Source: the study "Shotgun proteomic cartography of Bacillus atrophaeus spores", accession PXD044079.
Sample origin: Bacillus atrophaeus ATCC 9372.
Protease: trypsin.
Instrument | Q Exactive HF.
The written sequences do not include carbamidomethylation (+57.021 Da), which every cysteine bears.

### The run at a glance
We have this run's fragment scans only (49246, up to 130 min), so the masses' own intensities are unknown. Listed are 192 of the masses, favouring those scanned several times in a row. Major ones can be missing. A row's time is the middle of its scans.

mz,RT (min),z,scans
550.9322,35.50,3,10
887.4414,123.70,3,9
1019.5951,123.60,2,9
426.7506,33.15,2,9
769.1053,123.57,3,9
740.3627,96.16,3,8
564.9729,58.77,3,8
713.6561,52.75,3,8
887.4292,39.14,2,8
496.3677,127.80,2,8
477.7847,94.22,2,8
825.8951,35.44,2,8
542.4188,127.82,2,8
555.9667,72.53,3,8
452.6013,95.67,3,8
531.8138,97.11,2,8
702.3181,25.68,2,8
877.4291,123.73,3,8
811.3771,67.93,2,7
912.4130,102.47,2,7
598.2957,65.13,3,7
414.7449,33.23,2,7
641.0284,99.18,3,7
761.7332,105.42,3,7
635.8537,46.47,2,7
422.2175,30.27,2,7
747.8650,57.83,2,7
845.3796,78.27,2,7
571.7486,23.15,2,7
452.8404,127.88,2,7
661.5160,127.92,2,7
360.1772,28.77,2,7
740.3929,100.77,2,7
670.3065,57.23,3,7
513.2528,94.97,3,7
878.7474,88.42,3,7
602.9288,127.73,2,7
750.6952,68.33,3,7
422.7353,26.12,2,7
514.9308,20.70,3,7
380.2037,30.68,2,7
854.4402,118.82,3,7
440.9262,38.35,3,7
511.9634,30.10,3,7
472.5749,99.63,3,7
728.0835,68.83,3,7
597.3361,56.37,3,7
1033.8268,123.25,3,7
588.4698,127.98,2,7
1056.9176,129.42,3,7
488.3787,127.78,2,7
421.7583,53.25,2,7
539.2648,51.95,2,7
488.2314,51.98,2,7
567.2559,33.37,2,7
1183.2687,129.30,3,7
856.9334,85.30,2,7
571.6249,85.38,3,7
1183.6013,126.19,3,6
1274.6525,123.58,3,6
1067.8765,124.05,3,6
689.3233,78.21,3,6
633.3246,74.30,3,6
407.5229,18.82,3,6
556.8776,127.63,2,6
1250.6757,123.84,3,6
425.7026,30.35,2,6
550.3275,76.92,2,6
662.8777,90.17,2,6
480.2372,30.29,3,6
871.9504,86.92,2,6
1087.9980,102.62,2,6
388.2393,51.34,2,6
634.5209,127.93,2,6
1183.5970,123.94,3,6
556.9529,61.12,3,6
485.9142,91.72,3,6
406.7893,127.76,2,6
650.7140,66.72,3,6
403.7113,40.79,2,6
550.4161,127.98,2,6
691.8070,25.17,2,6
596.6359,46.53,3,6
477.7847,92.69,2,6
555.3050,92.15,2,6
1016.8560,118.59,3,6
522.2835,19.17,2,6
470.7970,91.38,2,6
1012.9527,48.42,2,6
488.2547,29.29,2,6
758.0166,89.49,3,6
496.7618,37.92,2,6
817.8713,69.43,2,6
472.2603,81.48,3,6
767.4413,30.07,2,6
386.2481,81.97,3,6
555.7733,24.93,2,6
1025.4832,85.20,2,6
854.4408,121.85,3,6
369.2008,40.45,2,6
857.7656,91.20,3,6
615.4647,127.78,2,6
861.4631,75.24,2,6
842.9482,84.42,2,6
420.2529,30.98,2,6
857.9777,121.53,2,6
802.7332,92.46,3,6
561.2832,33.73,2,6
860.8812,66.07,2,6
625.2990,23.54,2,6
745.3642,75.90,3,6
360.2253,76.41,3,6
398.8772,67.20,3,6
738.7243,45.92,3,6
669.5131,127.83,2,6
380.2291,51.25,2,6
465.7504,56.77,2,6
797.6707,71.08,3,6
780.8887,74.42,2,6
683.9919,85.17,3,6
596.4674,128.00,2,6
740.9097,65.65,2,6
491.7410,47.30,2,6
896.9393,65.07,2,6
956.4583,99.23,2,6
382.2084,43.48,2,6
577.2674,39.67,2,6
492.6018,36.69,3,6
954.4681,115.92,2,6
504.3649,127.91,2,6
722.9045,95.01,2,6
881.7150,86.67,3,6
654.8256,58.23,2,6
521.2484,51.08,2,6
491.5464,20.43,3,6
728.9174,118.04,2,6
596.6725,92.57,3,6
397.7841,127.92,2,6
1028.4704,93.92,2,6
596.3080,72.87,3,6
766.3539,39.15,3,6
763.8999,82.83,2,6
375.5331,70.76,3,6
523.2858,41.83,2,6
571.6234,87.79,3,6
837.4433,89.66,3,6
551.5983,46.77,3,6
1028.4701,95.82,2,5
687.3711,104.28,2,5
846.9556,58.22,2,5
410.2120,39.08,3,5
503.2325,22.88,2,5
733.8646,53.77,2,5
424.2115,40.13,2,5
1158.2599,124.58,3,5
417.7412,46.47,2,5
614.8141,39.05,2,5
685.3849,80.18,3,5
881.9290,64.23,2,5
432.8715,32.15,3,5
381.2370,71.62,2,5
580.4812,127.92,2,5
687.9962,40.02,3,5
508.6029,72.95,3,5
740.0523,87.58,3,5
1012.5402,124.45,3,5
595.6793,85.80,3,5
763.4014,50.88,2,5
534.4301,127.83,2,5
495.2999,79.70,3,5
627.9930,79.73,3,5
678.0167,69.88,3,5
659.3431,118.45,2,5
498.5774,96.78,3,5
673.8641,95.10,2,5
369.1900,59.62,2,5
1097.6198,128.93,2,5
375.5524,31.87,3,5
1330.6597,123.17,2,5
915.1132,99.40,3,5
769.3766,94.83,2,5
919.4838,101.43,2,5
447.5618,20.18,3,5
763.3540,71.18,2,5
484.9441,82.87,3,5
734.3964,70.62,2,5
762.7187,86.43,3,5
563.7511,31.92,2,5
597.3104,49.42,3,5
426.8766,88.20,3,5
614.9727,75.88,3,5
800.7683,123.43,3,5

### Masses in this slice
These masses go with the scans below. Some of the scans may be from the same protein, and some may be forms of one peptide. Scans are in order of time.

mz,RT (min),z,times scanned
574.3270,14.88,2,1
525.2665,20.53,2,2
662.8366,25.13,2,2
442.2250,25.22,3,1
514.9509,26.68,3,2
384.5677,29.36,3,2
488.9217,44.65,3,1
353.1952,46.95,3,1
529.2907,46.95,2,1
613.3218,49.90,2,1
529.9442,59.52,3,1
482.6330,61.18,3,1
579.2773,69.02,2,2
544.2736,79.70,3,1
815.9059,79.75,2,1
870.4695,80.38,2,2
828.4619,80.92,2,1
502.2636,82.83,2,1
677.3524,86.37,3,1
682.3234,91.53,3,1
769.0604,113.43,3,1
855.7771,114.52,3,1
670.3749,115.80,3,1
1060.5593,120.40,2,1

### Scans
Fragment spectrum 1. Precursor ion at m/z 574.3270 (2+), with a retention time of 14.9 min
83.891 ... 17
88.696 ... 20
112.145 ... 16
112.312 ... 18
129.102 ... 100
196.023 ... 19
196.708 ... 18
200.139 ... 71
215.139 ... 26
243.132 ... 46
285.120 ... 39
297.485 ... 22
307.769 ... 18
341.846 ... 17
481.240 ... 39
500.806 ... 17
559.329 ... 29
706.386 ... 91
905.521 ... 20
Proposed peptides:
1. LEAKPKPVHE: 0.99
Explained peaks:
y2	285.120
y4	481.240
y6	706.386
y8	905.521
b2	243.132
b9++	500.806
a2	215.139
internal AK	200.139

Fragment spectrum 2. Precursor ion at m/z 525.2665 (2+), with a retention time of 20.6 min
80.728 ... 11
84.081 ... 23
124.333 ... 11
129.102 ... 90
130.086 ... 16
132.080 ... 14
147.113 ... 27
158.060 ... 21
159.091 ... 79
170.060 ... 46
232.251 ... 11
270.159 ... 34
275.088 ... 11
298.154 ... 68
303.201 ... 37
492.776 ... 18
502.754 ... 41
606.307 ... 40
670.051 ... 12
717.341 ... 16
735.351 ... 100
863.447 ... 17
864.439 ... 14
Proposed peptides:
1. WKETSDGVK: 0.99
Explained peaks:
y1	147.113
y3	303.201
y6	606.307
y7	735.351
y8	863.447
y1-H2O	129.102
y1-NH3	130.086
y7-H2O	717.341
b2-NH3	298.154
Imm-K-NH3	84.081
Imm-W	159.091

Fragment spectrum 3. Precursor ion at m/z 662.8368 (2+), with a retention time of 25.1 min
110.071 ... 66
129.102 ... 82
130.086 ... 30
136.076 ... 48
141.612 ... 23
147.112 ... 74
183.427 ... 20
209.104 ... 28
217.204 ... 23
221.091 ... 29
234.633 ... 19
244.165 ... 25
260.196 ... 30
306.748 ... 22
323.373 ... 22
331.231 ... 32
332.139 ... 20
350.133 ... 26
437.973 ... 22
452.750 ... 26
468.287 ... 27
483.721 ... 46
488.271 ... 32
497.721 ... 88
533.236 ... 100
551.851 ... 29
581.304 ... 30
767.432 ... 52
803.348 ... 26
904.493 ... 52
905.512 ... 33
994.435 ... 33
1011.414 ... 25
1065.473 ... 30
Proposed peptides:
1. YGEAHAEVHAIK: 0.99
Explained peaks:
y1	147.112
y2	260.196
y3	331.231
y4	468.287
y7	767.432
y8	904.493
y8++	452.750
y9++	488.271
y11++	581.304
b2	221.091
b3	350.133
b9	994.435
b9++	497.721
b10	1065.473
b10++	533.236
y1-H2O	129.102
y1-NH3	130.086
internal AH	209.104
Imm-H	110.071
Imm-Y	136.076

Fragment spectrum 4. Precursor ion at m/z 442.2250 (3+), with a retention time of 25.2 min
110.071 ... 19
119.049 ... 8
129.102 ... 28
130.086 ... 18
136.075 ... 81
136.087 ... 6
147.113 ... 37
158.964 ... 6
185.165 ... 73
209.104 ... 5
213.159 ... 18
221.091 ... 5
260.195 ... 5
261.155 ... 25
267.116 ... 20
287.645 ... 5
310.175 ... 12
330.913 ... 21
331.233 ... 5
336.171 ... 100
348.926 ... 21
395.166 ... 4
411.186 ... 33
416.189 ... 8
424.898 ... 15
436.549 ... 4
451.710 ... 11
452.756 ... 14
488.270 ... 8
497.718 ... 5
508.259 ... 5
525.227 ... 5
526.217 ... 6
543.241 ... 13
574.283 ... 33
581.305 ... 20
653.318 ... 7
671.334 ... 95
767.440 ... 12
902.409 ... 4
The same neutral mass as scan 3, in a different charge state and at about the same time. The peaks in common include that scan's b9++, y1, y2, y3, y7, y8++, y9++ and y11++.
Proposed peptides:
1. YGEAHAEVHAIK: 0.99
Explained peaks:
y1	147.113
y2	260.195
y3	331.233
y7	767.440
y8++	452.756
y9++	488.270
y11++	581.305
b2	221.091
b9++	497.718
y1-H2O	129.102
y1-NH3	130.086
precursor-NH3+++	436.549
internal GEAH	395.166
Imm-H	110.071
Imm-Y	136.075

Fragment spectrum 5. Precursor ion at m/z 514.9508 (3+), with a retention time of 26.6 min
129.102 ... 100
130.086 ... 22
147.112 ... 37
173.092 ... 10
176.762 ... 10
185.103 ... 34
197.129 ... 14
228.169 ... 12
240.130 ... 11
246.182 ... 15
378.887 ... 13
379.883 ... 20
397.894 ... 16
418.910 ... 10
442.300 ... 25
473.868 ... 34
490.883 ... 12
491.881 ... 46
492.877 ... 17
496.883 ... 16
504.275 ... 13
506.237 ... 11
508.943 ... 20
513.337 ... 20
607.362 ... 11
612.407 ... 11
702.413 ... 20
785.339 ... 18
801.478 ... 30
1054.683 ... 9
Proposed peptides: none found

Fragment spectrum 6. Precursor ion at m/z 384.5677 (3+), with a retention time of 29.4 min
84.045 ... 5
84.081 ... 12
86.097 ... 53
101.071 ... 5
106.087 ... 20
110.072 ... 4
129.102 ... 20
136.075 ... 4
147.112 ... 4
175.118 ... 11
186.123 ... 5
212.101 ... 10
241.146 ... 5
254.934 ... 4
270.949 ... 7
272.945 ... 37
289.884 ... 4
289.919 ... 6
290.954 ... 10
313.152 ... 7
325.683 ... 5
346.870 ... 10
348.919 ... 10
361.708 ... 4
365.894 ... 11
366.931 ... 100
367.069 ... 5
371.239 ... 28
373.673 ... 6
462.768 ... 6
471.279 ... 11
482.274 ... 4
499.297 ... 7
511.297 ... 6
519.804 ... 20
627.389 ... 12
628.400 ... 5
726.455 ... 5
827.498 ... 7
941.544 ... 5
Proposed peptides:
1. LPNTVKQPVR: 0.99
Explained peaks:
y1	175.118
y3	371.239
y3++	186.123
y4	499.297
y5	627.389
y6	726.455
y7	827.498
y8	941.544
y8++	471.279
y9++	519.804
y9+++	346.870
y4-NH3	482.274
y8-NH3++	462.768
y9-NH3++	511.297
internal PNT	313.152
Imm-Q-NH3	84.045
Imm-K-NH3	84.081
Imm-L/I	86.097
Imm-Q	101.071

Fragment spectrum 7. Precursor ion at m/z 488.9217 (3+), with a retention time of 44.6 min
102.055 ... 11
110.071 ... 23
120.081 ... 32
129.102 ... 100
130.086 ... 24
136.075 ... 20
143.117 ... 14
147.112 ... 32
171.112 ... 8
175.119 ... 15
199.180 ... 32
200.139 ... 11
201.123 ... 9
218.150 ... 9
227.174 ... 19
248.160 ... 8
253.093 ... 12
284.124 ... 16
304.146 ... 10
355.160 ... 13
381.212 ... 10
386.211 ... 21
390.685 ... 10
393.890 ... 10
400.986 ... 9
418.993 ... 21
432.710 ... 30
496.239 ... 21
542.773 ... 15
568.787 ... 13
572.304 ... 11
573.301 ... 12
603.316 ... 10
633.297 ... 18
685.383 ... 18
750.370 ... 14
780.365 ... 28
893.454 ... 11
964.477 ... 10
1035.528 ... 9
Proposed peptides:
1. KAETAAIFHDYAK: 0.99
Explained peaks:
y1	147.112
y2	218.150
y3	381.212
y4	496.239
y5	633.297
y6	780.365
y6++	390.685
y7	893.454
y8	964.477
y9	1035.528
y10++	568.787
b2	200.139
b6	572.304
b7	685.383
b10++	542.773
y1-H2O	129.102
y1-NH3	130.086
y2-NH3	201.123
internal HD	253.093
Imm-E	102.055
Imm-H	110.071
Imm-F	120.081
Imm-Y	136.075

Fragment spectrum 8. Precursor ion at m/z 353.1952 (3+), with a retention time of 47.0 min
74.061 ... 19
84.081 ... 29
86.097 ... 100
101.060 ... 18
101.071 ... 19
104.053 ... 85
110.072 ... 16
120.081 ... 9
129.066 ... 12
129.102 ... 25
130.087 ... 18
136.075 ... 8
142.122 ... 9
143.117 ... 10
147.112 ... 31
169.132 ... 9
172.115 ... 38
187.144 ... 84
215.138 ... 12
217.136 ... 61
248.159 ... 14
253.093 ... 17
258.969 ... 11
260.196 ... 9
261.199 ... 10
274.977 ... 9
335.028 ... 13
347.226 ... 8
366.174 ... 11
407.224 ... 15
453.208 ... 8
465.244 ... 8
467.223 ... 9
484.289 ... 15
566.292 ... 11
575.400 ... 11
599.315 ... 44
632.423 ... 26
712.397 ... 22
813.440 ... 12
Proposed peptides:
1. MLTIDHVTK: 0.99
Explained peaks:
y1	147.112
y1++	74.061
y2	248.159
y3	347.226
y4	484.289
y5	599.315
y6	712.397
y7	813.440
y7++	407.224
y1-H2O	129.102
y1-NH3	130.087
a2	217.136
internal LT-CO	187.144
internal LT	215.138
internal DH	253.093
internal IDH	366.174
internal DHVT	453.208
internal IDHV	465.244
internal TIDH	467.223
Imm-K-NH3	84.081
Imm-L/I	86.097
Imm-M	104.053
Imm-H	110.072

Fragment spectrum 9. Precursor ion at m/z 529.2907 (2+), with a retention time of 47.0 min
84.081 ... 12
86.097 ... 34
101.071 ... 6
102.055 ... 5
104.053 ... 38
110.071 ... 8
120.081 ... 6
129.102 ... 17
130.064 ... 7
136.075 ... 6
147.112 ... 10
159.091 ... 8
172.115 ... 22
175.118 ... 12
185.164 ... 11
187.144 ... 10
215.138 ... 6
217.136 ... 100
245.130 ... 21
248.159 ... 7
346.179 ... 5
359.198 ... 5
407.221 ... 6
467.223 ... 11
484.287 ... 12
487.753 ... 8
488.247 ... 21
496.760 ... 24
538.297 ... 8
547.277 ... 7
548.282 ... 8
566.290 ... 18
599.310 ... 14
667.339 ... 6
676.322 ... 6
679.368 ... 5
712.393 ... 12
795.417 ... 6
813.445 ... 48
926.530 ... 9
Same neutral mass as scan 8, at another charge and at about the same time. Shared peaks include that scan's y1, y2, y4, y5, y6, y7 and y7++.
Proposed peptides:
1. MLTIDHVTK: 0.99
Explained peaks:
y1	147.112
y2	248.159
y4	484.287
y5	599.310
y6	712.393
y7	813.445
y7++	407.221
y8	926.530
b2	245.130
b3	346.179
y1-H2O	129.102
y7-H2O	795.417
a2	217.136
internal LT-CO	187.144
internal LT	215.138
internal TIDH	467.223
Imm-K-NH3	84.081
Imm-L/I	86.097
Imm-M	104.053
Imm-H	110.071

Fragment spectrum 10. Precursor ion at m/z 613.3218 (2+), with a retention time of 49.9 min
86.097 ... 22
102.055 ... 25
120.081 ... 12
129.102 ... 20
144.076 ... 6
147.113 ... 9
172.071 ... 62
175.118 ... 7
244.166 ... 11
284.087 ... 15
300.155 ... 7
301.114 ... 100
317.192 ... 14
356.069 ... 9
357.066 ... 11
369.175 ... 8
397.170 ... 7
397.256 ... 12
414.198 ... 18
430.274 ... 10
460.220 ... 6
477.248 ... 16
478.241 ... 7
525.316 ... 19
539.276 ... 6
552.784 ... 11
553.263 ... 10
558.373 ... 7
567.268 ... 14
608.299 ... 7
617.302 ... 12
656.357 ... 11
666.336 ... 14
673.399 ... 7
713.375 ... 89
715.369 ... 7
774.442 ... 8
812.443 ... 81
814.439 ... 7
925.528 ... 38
Proposed peptides:
1. NGEIVGMGAHLK: 0.99
Explained peaks:
y1	147.113
y3	397.256
y5	525.316
y6	656.357
y7	713.375
y8	812.443
y9	925.528
b2	172.071
b3	301.114
b4	414.198
y1-H2O	129.102
b3-NH3	284.087
b4-NH3	397.170
b6-NH3	553.263
a2	144.076
internal GEI	300.155
Imm-L/I	86.097
Imm-E	102.055

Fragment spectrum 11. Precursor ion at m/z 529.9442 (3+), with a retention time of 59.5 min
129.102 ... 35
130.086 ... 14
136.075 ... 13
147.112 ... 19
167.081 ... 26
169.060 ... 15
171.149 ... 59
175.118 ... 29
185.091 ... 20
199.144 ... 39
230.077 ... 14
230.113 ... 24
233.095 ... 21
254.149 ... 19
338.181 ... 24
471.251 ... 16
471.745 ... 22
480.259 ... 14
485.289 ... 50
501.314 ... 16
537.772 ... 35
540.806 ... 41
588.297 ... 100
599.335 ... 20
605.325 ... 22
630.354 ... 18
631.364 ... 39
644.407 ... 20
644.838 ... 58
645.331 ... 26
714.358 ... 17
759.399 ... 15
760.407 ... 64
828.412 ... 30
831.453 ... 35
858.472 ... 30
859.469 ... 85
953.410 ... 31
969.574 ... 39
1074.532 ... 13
Proposed peptides:
1. EGILTDQAEKLNEK: 0.99
Explained peaks:
y1	147.112
y7	831.453
y8++	480.259
y9	1074.532
y9++	537.772
y10++	588.297
y11++	644.838
b8	828.412
y1-H2O	129.102
y1-NH3	130.086
y8-H2O++	471.251
y8-NH3++	471.745
b2-H2O	169.060

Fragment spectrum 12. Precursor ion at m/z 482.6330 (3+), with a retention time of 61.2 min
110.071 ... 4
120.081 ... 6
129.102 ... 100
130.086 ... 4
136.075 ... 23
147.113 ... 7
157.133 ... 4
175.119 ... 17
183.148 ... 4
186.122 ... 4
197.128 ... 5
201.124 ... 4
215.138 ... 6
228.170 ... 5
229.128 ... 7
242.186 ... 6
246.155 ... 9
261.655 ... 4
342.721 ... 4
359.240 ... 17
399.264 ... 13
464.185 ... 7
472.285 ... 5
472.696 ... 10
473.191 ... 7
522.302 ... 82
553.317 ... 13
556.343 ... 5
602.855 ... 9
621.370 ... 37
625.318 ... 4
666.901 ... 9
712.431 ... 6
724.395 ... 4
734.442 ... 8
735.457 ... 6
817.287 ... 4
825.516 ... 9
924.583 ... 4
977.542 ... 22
Proposed peptides:
1. LKVKDQLVYLAR: 0.99
Explained peaks:
y1	175.119
y2	246.155
y3	359.240
y4	522.302
y4++	261.655
y5	621.370
y8	977.542
y9++	553.317
y10++	602.855
y11++	666.901
b2	242.186
b6	712.431
b7	825.516
b8	924.583
y2-NH3	229.128
internal KV	228.170
Imm-Y	136.075

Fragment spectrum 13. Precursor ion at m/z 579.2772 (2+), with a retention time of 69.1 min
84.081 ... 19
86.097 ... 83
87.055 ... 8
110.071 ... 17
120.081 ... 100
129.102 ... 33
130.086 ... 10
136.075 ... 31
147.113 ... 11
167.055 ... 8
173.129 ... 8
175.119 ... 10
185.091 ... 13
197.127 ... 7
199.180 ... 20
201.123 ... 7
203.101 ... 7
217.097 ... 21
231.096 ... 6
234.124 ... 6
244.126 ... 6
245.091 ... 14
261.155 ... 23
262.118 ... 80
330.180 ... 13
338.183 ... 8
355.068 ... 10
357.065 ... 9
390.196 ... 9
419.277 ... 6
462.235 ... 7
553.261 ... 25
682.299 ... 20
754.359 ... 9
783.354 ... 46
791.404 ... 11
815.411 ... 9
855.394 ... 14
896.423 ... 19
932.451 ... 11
Proposed peptides:
1. FNITEYENK: 0.99
Explained peaks:
y1	147.113
y2	261.155
y3	390.196
y4	553.261
y5	682.299
y6	783.354
y7	896.423
b2	262.118
y1-H2O	129.102
y1-NH3	130.086
y2-NH3	244.126
b2-NH3	245.091
a2	234.124
internal TE-CO	203.101
internal TE	231.096
Imm-K-NH3	84.081
Imm-L/I	86.097
Imm-N	87.055
Imm-F	120.081
Imm-Y	136.075

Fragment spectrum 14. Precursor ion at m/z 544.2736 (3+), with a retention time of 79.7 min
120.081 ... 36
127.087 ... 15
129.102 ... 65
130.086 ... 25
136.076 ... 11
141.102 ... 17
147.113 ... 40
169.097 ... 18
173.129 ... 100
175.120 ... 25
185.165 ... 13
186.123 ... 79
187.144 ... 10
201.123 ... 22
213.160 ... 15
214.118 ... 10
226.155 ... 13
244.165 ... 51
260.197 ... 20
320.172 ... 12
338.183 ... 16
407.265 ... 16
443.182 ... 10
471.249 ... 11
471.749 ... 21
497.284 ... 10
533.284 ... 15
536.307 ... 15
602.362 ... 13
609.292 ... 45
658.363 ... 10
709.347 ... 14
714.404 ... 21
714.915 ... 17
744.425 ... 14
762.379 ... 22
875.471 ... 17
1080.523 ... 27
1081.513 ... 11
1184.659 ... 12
Proposed peptides:
1. NVSIHSDDNLEFLK: 0.99
Explained peaks:
y1	147.113
y2	260.197
y3	407.265
y4	536.307
y9	1080.523
y10++	609.292
y12++	709.347
b2	214.118
y1-H2O	129.102
y1-NH3	130.086
b5-H2O	533.284
a2	186.123
internal SIH-H2O	320.172
internal SIH	338.183
Imm-F	120.081

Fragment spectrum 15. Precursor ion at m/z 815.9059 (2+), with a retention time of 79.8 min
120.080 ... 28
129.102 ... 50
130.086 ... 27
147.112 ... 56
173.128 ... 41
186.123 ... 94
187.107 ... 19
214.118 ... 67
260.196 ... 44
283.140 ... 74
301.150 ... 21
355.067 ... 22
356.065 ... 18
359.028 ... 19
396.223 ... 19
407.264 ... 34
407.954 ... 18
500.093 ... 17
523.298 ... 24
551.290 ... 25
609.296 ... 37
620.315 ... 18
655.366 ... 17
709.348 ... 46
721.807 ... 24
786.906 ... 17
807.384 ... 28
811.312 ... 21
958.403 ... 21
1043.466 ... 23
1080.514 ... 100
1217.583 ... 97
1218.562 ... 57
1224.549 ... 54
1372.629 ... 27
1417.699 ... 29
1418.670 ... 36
Same neutral mass as scan 14, in a different charge state and at about the same time. The peaks in common include scan 14's b2, y1, y2, y3, y9, y10++ and y12++.
Proposed peptides:
1. NVSIHSDDNLEFLK: 0.99
Explained peaks:
y1	147.112
y2	260.196
y3	407.264
y9	1080.514
y10	1217.583
y10++	609.296
y12	1417.699
y12++	709.348
b2	214.118
b3	301.150
b5	551.290
b11	1224.549
y1-H2O	129.102
y1-NH3	130.086
b3-H2O	283.140
b4-H2O	396.223
b6-H2O	620.315
a2	186.123
a5	523.298
precursor-NH3++	807.384
internal VS	187.107
Imm-F	120.080

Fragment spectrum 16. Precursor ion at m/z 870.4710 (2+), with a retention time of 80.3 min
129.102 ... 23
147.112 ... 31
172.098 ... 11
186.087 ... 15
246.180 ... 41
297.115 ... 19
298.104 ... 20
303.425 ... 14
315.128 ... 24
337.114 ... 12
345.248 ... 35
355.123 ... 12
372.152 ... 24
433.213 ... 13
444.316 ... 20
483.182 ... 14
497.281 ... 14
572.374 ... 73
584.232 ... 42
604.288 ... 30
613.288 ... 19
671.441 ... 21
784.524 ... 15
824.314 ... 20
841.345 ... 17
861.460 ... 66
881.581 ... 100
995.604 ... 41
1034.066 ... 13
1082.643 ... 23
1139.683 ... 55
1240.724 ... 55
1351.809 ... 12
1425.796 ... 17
Proposed peptides:
1. QGEGQTGSNPLVGAVVVK: 0.99
Explained peaks:
y1	147.112
y2	246.180
y3	345.248
y4	444.316
y6	572.374
y7	671.441
y8	784.524
y9	881.581
y11	1082.643
y12	1139.683
y13	1240.724
y15	1425.796
b2	186.087
b3	315.128
b4	372.152
y1-H2O	129.102
b3-H2O	297.115
b3-NH3	298.104
b4-NH3	355.123
b5-NH3	483.182
b6-NH3	584.232
b9-H2O	841.345
precursor-H2O++	861.460

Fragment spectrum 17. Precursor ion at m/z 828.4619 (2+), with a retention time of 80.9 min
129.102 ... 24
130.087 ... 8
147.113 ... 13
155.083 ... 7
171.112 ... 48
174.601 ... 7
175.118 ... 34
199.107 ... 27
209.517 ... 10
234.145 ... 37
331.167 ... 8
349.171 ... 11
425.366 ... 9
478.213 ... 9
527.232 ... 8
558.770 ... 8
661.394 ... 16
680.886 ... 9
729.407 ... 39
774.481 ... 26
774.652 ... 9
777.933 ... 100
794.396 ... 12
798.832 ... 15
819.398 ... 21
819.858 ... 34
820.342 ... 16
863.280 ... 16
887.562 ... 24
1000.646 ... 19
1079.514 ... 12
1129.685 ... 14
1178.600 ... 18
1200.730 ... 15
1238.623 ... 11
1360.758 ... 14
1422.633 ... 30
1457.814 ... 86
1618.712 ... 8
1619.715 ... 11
Proposed peptides:
1. TPPCAELIITSGIKR: 0.99
Explained peaks:
y1	175.118
y6	661.394
y7	774.481
y8	887.562
y9	1000.646
y10	1129.685
y11	1200.730
y12	1360.758
y12++	680.886
y13	1457.814
y13++	729.407
y14++	777.933
b2	199.107
b5	527.232
a2	171.112

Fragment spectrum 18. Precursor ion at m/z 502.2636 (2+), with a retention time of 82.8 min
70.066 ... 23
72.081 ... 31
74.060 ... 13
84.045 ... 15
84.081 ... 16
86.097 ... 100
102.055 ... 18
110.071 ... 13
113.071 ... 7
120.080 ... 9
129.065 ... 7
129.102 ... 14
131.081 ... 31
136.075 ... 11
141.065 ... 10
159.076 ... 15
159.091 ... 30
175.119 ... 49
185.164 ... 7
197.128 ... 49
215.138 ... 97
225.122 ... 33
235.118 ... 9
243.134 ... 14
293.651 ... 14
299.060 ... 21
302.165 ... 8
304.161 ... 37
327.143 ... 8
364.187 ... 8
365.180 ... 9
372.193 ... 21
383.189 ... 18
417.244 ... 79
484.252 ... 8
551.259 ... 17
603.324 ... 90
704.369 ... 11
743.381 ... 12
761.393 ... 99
Proposed peptides:
1. ELGTWLER: 0.99
Explained peaks:
y1	175.119
y2	304.161
y3	417.244
y4	603.324
y4++	302.165
y5	704.369
y6	761.393
b2	243.134
y4-NH3++	293.651
y6-H2O	743.381
y6-H2O++	372.193
b2-H2O	225.122
b4-H2O	383.189
a1	102.055
a2	215.138
internal GT-CO	131.081
internal GT-H2O	141.065
internal GT	159.076
Imm-T	74.060
Imm-E-H2O	84.045
Imm-L/I	86.097
Imm-W	159.091

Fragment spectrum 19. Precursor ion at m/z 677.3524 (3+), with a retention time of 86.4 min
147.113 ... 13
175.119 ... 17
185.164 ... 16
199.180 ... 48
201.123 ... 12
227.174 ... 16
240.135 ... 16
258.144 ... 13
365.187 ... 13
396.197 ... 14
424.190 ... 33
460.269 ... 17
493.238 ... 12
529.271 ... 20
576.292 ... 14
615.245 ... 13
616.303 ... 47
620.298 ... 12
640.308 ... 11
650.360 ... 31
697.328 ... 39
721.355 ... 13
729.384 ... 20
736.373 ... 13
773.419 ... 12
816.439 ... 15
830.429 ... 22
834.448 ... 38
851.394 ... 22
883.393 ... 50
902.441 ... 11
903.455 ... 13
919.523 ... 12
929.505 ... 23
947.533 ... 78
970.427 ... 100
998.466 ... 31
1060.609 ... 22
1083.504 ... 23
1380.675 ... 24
Proposed peptides:
1. LIGGTHAPSLISGEGFQSMK: 0.99
Explained peaks:
y1	147.113
y3	365.187
y4	493.238
y5	640.308
y6	697.328
y8	883.393
y9	970.427
y10	1083.504
y13	1380.675
y18++	902.441
b2	227.174
b7	650.360
b9	834.448
b10	947.533
b11	1060.609
b9-H2O	816.439
b10-H2O	929.505
a2	199.180
internal SL	201.123
Further peaks fit a co-eluting peptide: GSIVFDYGNNIR [z=2] - y1 175.119, b3 258.144, y6 736.373, y7 851.394, y8 998.466

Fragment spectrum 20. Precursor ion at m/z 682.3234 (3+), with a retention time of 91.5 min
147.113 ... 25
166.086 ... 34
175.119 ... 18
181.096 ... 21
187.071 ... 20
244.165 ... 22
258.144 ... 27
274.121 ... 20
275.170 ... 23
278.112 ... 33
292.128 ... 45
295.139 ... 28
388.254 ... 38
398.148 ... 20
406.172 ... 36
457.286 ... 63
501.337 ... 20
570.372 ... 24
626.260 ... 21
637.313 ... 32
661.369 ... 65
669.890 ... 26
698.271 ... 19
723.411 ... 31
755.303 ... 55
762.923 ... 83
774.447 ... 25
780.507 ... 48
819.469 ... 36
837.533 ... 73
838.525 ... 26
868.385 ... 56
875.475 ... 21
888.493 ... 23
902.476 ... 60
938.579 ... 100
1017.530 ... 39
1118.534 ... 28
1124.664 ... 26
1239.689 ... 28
Proposed peptides:
1. MEHVEELCENLCILQK: 0.99
Explained peaks:
y1	147.113
y2	275.170
y3	388.254
y4	501.337
y5	661.369
y6	774.447
y7	888.493
y8	1017.530
b3	398.148
b5	626.260
b6	755.303
b7	868.385
y2-NH3	258.144
y10-NH3++	637.313
Further peaks fit a co-eluting peptide: GGYQIGEVDSVTGPLIGRPK [z=3] - y2 244.165, b3 278.112, b4 406.172, y4 457.286, y5 570.372, y7 780.507, y8 837.533, y9 938.579

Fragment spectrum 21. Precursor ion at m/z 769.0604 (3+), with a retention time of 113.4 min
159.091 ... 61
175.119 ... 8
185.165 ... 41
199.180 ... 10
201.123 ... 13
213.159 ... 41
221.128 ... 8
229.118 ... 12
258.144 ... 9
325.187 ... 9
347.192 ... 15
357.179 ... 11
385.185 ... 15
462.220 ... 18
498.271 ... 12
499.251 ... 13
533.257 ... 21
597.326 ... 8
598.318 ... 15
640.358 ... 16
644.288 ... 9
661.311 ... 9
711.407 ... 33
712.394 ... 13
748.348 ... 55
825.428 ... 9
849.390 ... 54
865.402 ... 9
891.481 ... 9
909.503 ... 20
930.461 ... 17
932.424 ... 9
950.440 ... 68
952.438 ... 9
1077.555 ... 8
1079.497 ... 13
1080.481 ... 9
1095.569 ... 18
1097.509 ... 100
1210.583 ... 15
Proposed peptides:
1. VILDQAAPTWIFTTSQADAEK: 0.99
Explained peaks:
y3	347.192
y4	462.220
y5	533.257
y6	661.311
y7	748.348
y8	849.390
y9	950.440
y10	1097.509
y11	1210.583
b2	213.159
b6	640.358
b7	711.407
b9	909.503
b10	1095.569
y2-H2O	258.144
y6-NH3	644.288
y9-H2O	932.424
y10-H2O	1079.497
y10-NH3	1080.481
b9-H2O	891.481
b10-H2O	1077.555
a2	185.165
internal LD-CO	201.123
internal LD	229.118
internal LDQ	357.179
internal PTW	385.185
internal PTWI	498.271
Imm-W	159.091

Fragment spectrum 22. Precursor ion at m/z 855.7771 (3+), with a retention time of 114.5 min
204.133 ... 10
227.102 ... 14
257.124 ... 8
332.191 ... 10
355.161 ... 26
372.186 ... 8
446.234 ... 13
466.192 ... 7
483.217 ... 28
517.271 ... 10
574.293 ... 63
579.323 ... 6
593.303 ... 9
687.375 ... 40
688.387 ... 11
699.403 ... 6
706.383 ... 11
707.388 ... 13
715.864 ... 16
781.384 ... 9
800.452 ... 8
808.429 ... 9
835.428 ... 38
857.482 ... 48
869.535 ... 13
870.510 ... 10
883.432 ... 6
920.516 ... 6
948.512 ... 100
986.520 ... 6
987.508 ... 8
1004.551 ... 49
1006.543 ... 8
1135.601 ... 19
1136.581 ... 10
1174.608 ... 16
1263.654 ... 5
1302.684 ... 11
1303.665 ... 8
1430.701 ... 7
Proposed peptides:
1. AVDGLHLEIPEQQMFGLLGANGAGK: 0.99
Explained peaks:
y2	204.133
y4	332.191
y5	446.234
y6	517.271
y7	574.293
y8	687.375
y9	800.452
y10	857.482
y11	1004.551
y12	1135.601
y13	1263.654
b6	593.303
b7	706.383
b8	835.428
b9	948.512
b11	1174.608
b13++	715.864
b14++	781.384
b16++	883.432
a9	920.516
internal PE	227.102
internal QQ	257.124
internal PEQ	355.161
internal PEQQ	483.217

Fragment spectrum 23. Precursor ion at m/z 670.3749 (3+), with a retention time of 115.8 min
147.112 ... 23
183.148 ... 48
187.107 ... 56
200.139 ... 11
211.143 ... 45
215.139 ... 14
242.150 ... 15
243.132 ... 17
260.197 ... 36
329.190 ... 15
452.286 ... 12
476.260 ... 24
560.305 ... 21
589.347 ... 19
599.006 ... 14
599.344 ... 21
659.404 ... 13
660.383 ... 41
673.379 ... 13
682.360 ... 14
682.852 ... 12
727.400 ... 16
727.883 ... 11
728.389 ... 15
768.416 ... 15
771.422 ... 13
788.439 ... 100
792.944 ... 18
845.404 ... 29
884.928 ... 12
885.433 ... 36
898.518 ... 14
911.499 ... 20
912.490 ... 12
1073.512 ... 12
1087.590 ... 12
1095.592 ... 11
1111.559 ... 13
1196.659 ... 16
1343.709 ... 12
Proposed peptides:
1. DVPLLQFTAITHIGQDIK: 0.90
Explained peaks:
y1	147.112
y2	260.197
y5	560.305
y6	673.379
y8	911.499
y11	1196.659
y12	1343.709
y14++	792.944
y16+++	599.006
y13-H2O++	727.400
y13-NH3++	727.883
a2	187.107
internal PLLQ	452.286
y16+++ M+1	599.344
y13-NH3++ M+1	728.389

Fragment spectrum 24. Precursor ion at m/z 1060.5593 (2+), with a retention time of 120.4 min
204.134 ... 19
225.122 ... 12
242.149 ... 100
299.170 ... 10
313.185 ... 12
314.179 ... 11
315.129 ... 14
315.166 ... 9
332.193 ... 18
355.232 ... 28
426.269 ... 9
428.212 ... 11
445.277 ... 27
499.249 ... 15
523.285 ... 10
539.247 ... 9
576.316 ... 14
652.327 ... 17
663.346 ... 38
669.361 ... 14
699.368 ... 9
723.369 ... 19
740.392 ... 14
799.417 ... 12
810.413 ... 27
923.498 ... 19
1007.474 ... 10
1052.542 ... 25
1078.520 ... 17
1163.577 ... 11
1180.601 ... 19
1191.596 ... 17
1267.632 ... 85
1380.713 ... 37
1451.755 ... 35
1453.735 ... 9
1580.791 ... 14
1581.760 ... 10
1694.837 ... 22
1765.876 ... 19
Proposed peptides:
1. LQIANEAISQELFSMLQGK: 0.99
Explained peaks:
y2	204.134
y3	332.193
y4	445.277
y5	576.316
y6	663.346
y7	810.413
y8	923.498
y9	1052.542
y10	1180.601
y11	1267.632
y12	1380.713
y13	1451.755
y14	1580.791
y15	1694.837
y16	1765.876
b2	242.149
b3	355.232
b4	426.269
b6	669.361
b7	740.392
y3-H2O	314.179
y3-NH3	315.166
y10-NH3	1163.577
b2-NH3	225.122
b5-NH3	523.285
b6-NH3	652.327
b7-NH3	723.369
internal IAN	299.170
internal QIA	313.185
internal ANE	315.129
internal IANE	428.212

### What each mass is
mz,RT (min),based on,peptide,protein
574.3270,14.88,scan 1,LEAKPKPVHE,Riboflavin biosynthesis protein RibD (A0ABN3ZES1)
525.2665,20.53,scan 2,WKETSDGVK,Na+-efflux ABC transporter (ATP-binding protein) (A0ABM5LU78)
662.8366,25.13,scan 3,YGEAHAEVHAIK,Riboflavin biosynthesis protein RibD (A0ABN3ZES1)
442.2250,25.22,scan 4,YGEAHAEVHAIK,Riboflavin biosynthesis protein RibD (A0ABN3ZES1)
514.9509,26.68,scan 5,unassigned,-
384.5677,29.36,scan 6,LPNTVKQPVR,Riboflavin biosynthesis protein RibD (A0ABN3ZES1)
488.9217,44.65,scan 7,KAETAAIFHDYAK,bis(5'-nucleosyl)-tetraphosphatase (symmetrical) (A0ABM5LZ88)
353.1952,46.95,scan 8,MLTIDHVTK,Na+-efflux ABC transporter (ATP-binding protein) (A0ABM5LU78)
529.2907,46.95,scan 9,MLTIDHVTK,Na+-efflux ABC transporter (ATP-binding protein) (A0ABM5LU78)
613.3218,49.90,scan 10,NGEIVGMGAHLK,Riboflavin biosynthesis protein RibD (A0ABN3ZES1)
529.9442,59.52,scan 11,EGILTDQAEKLNEK,Riboflavin biosynthesis protein RibD (A0ABN3ZES1)
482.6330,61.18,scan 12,LKVKDQLVYLAR,Na+-efflux ABC transporter (ATP-binding protein) (A0ABM5LU78)
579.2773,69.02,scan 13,FNITEYENK,Na+-efflux ABC transporter (ATP-binding protein) (A0ABM5LU78)
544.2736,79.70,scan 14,NVSIHSDDNLEFLK,Na+-efflux ABC transporter (ATP-binding protein) (A0ABM5LU78)
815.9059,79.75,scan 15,NVSIHSDDNLEFLK,Na+-efflux ABC transporter (ATP-binding protein) (A0ABM5LU78)
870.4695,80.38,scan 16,QGEGQTGSNPLVGAVVVK,Riboflavin biosynthesis protein RibD (A0ABN3ZES1)
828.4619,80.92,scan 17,TPPCAELIITSGIKR,Riboflavin biosynthesis protein RibD (A0ABN3ZES1)
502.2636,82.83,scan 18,ELGTWLER,Na+-efflux ABC transporter (ATP-binding protein) (A0ABM5LU78)
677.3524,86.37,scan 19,LIGGTHAPSLISGEGFQSMK,Riboflavin biosynthesis protein RibD (A0ABN3ZES1)
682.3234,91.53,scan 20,MEHVEELCENLCILQK,Na+-efflux ABC transporter (ATP-binding protein) (A0ABM5LU78)
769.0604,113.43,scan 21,VILDQAAPTWIFTTSQADAEK,Riboflavin biosynthesis protein RibD (A0ABN3ZES1)
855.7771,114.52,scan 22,AVDGLHLEIPEQQMFGLLGANGAGK,Na+-efflux ABC transporter (ATP-binding protein) (A0ABM5LU78)
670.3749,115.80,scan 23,DVPLLQFTAITHIGQDIK,Riboflavin biosynthesis protein RibD (A0ABN3ZES1)
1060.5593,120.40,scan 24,LQIANEAISQELFSMLQGK,Na+-efflux ABC transporter (ATP-binding protein) (A0ABM5LU78)

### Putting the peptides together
- Scans 1, 3, 4, 6, 10, 11, 16, 17, 19, 21 and 23: 10 peptides of Riboflavin biosynthesis protein RibD (BATR1942_09520, A0ABN3ZES1). These scans cover residues 15-56, 80-94, 123-136, 207-216, 231-251 and 316-363 of its 363 residues.
- Scans 2, 8, 9, 12, 13, 14, 15, 18, 20, 22 and 24: 9 peptides of Na+-efflux ABC transporter (ATP-binding protein) (BATR1942_02570, A0ABM5LU78). These scans cover residues 1-9, 16-40, 86-97, 109-125, 189-204, 224-237 and 245-272 of its 298 residues.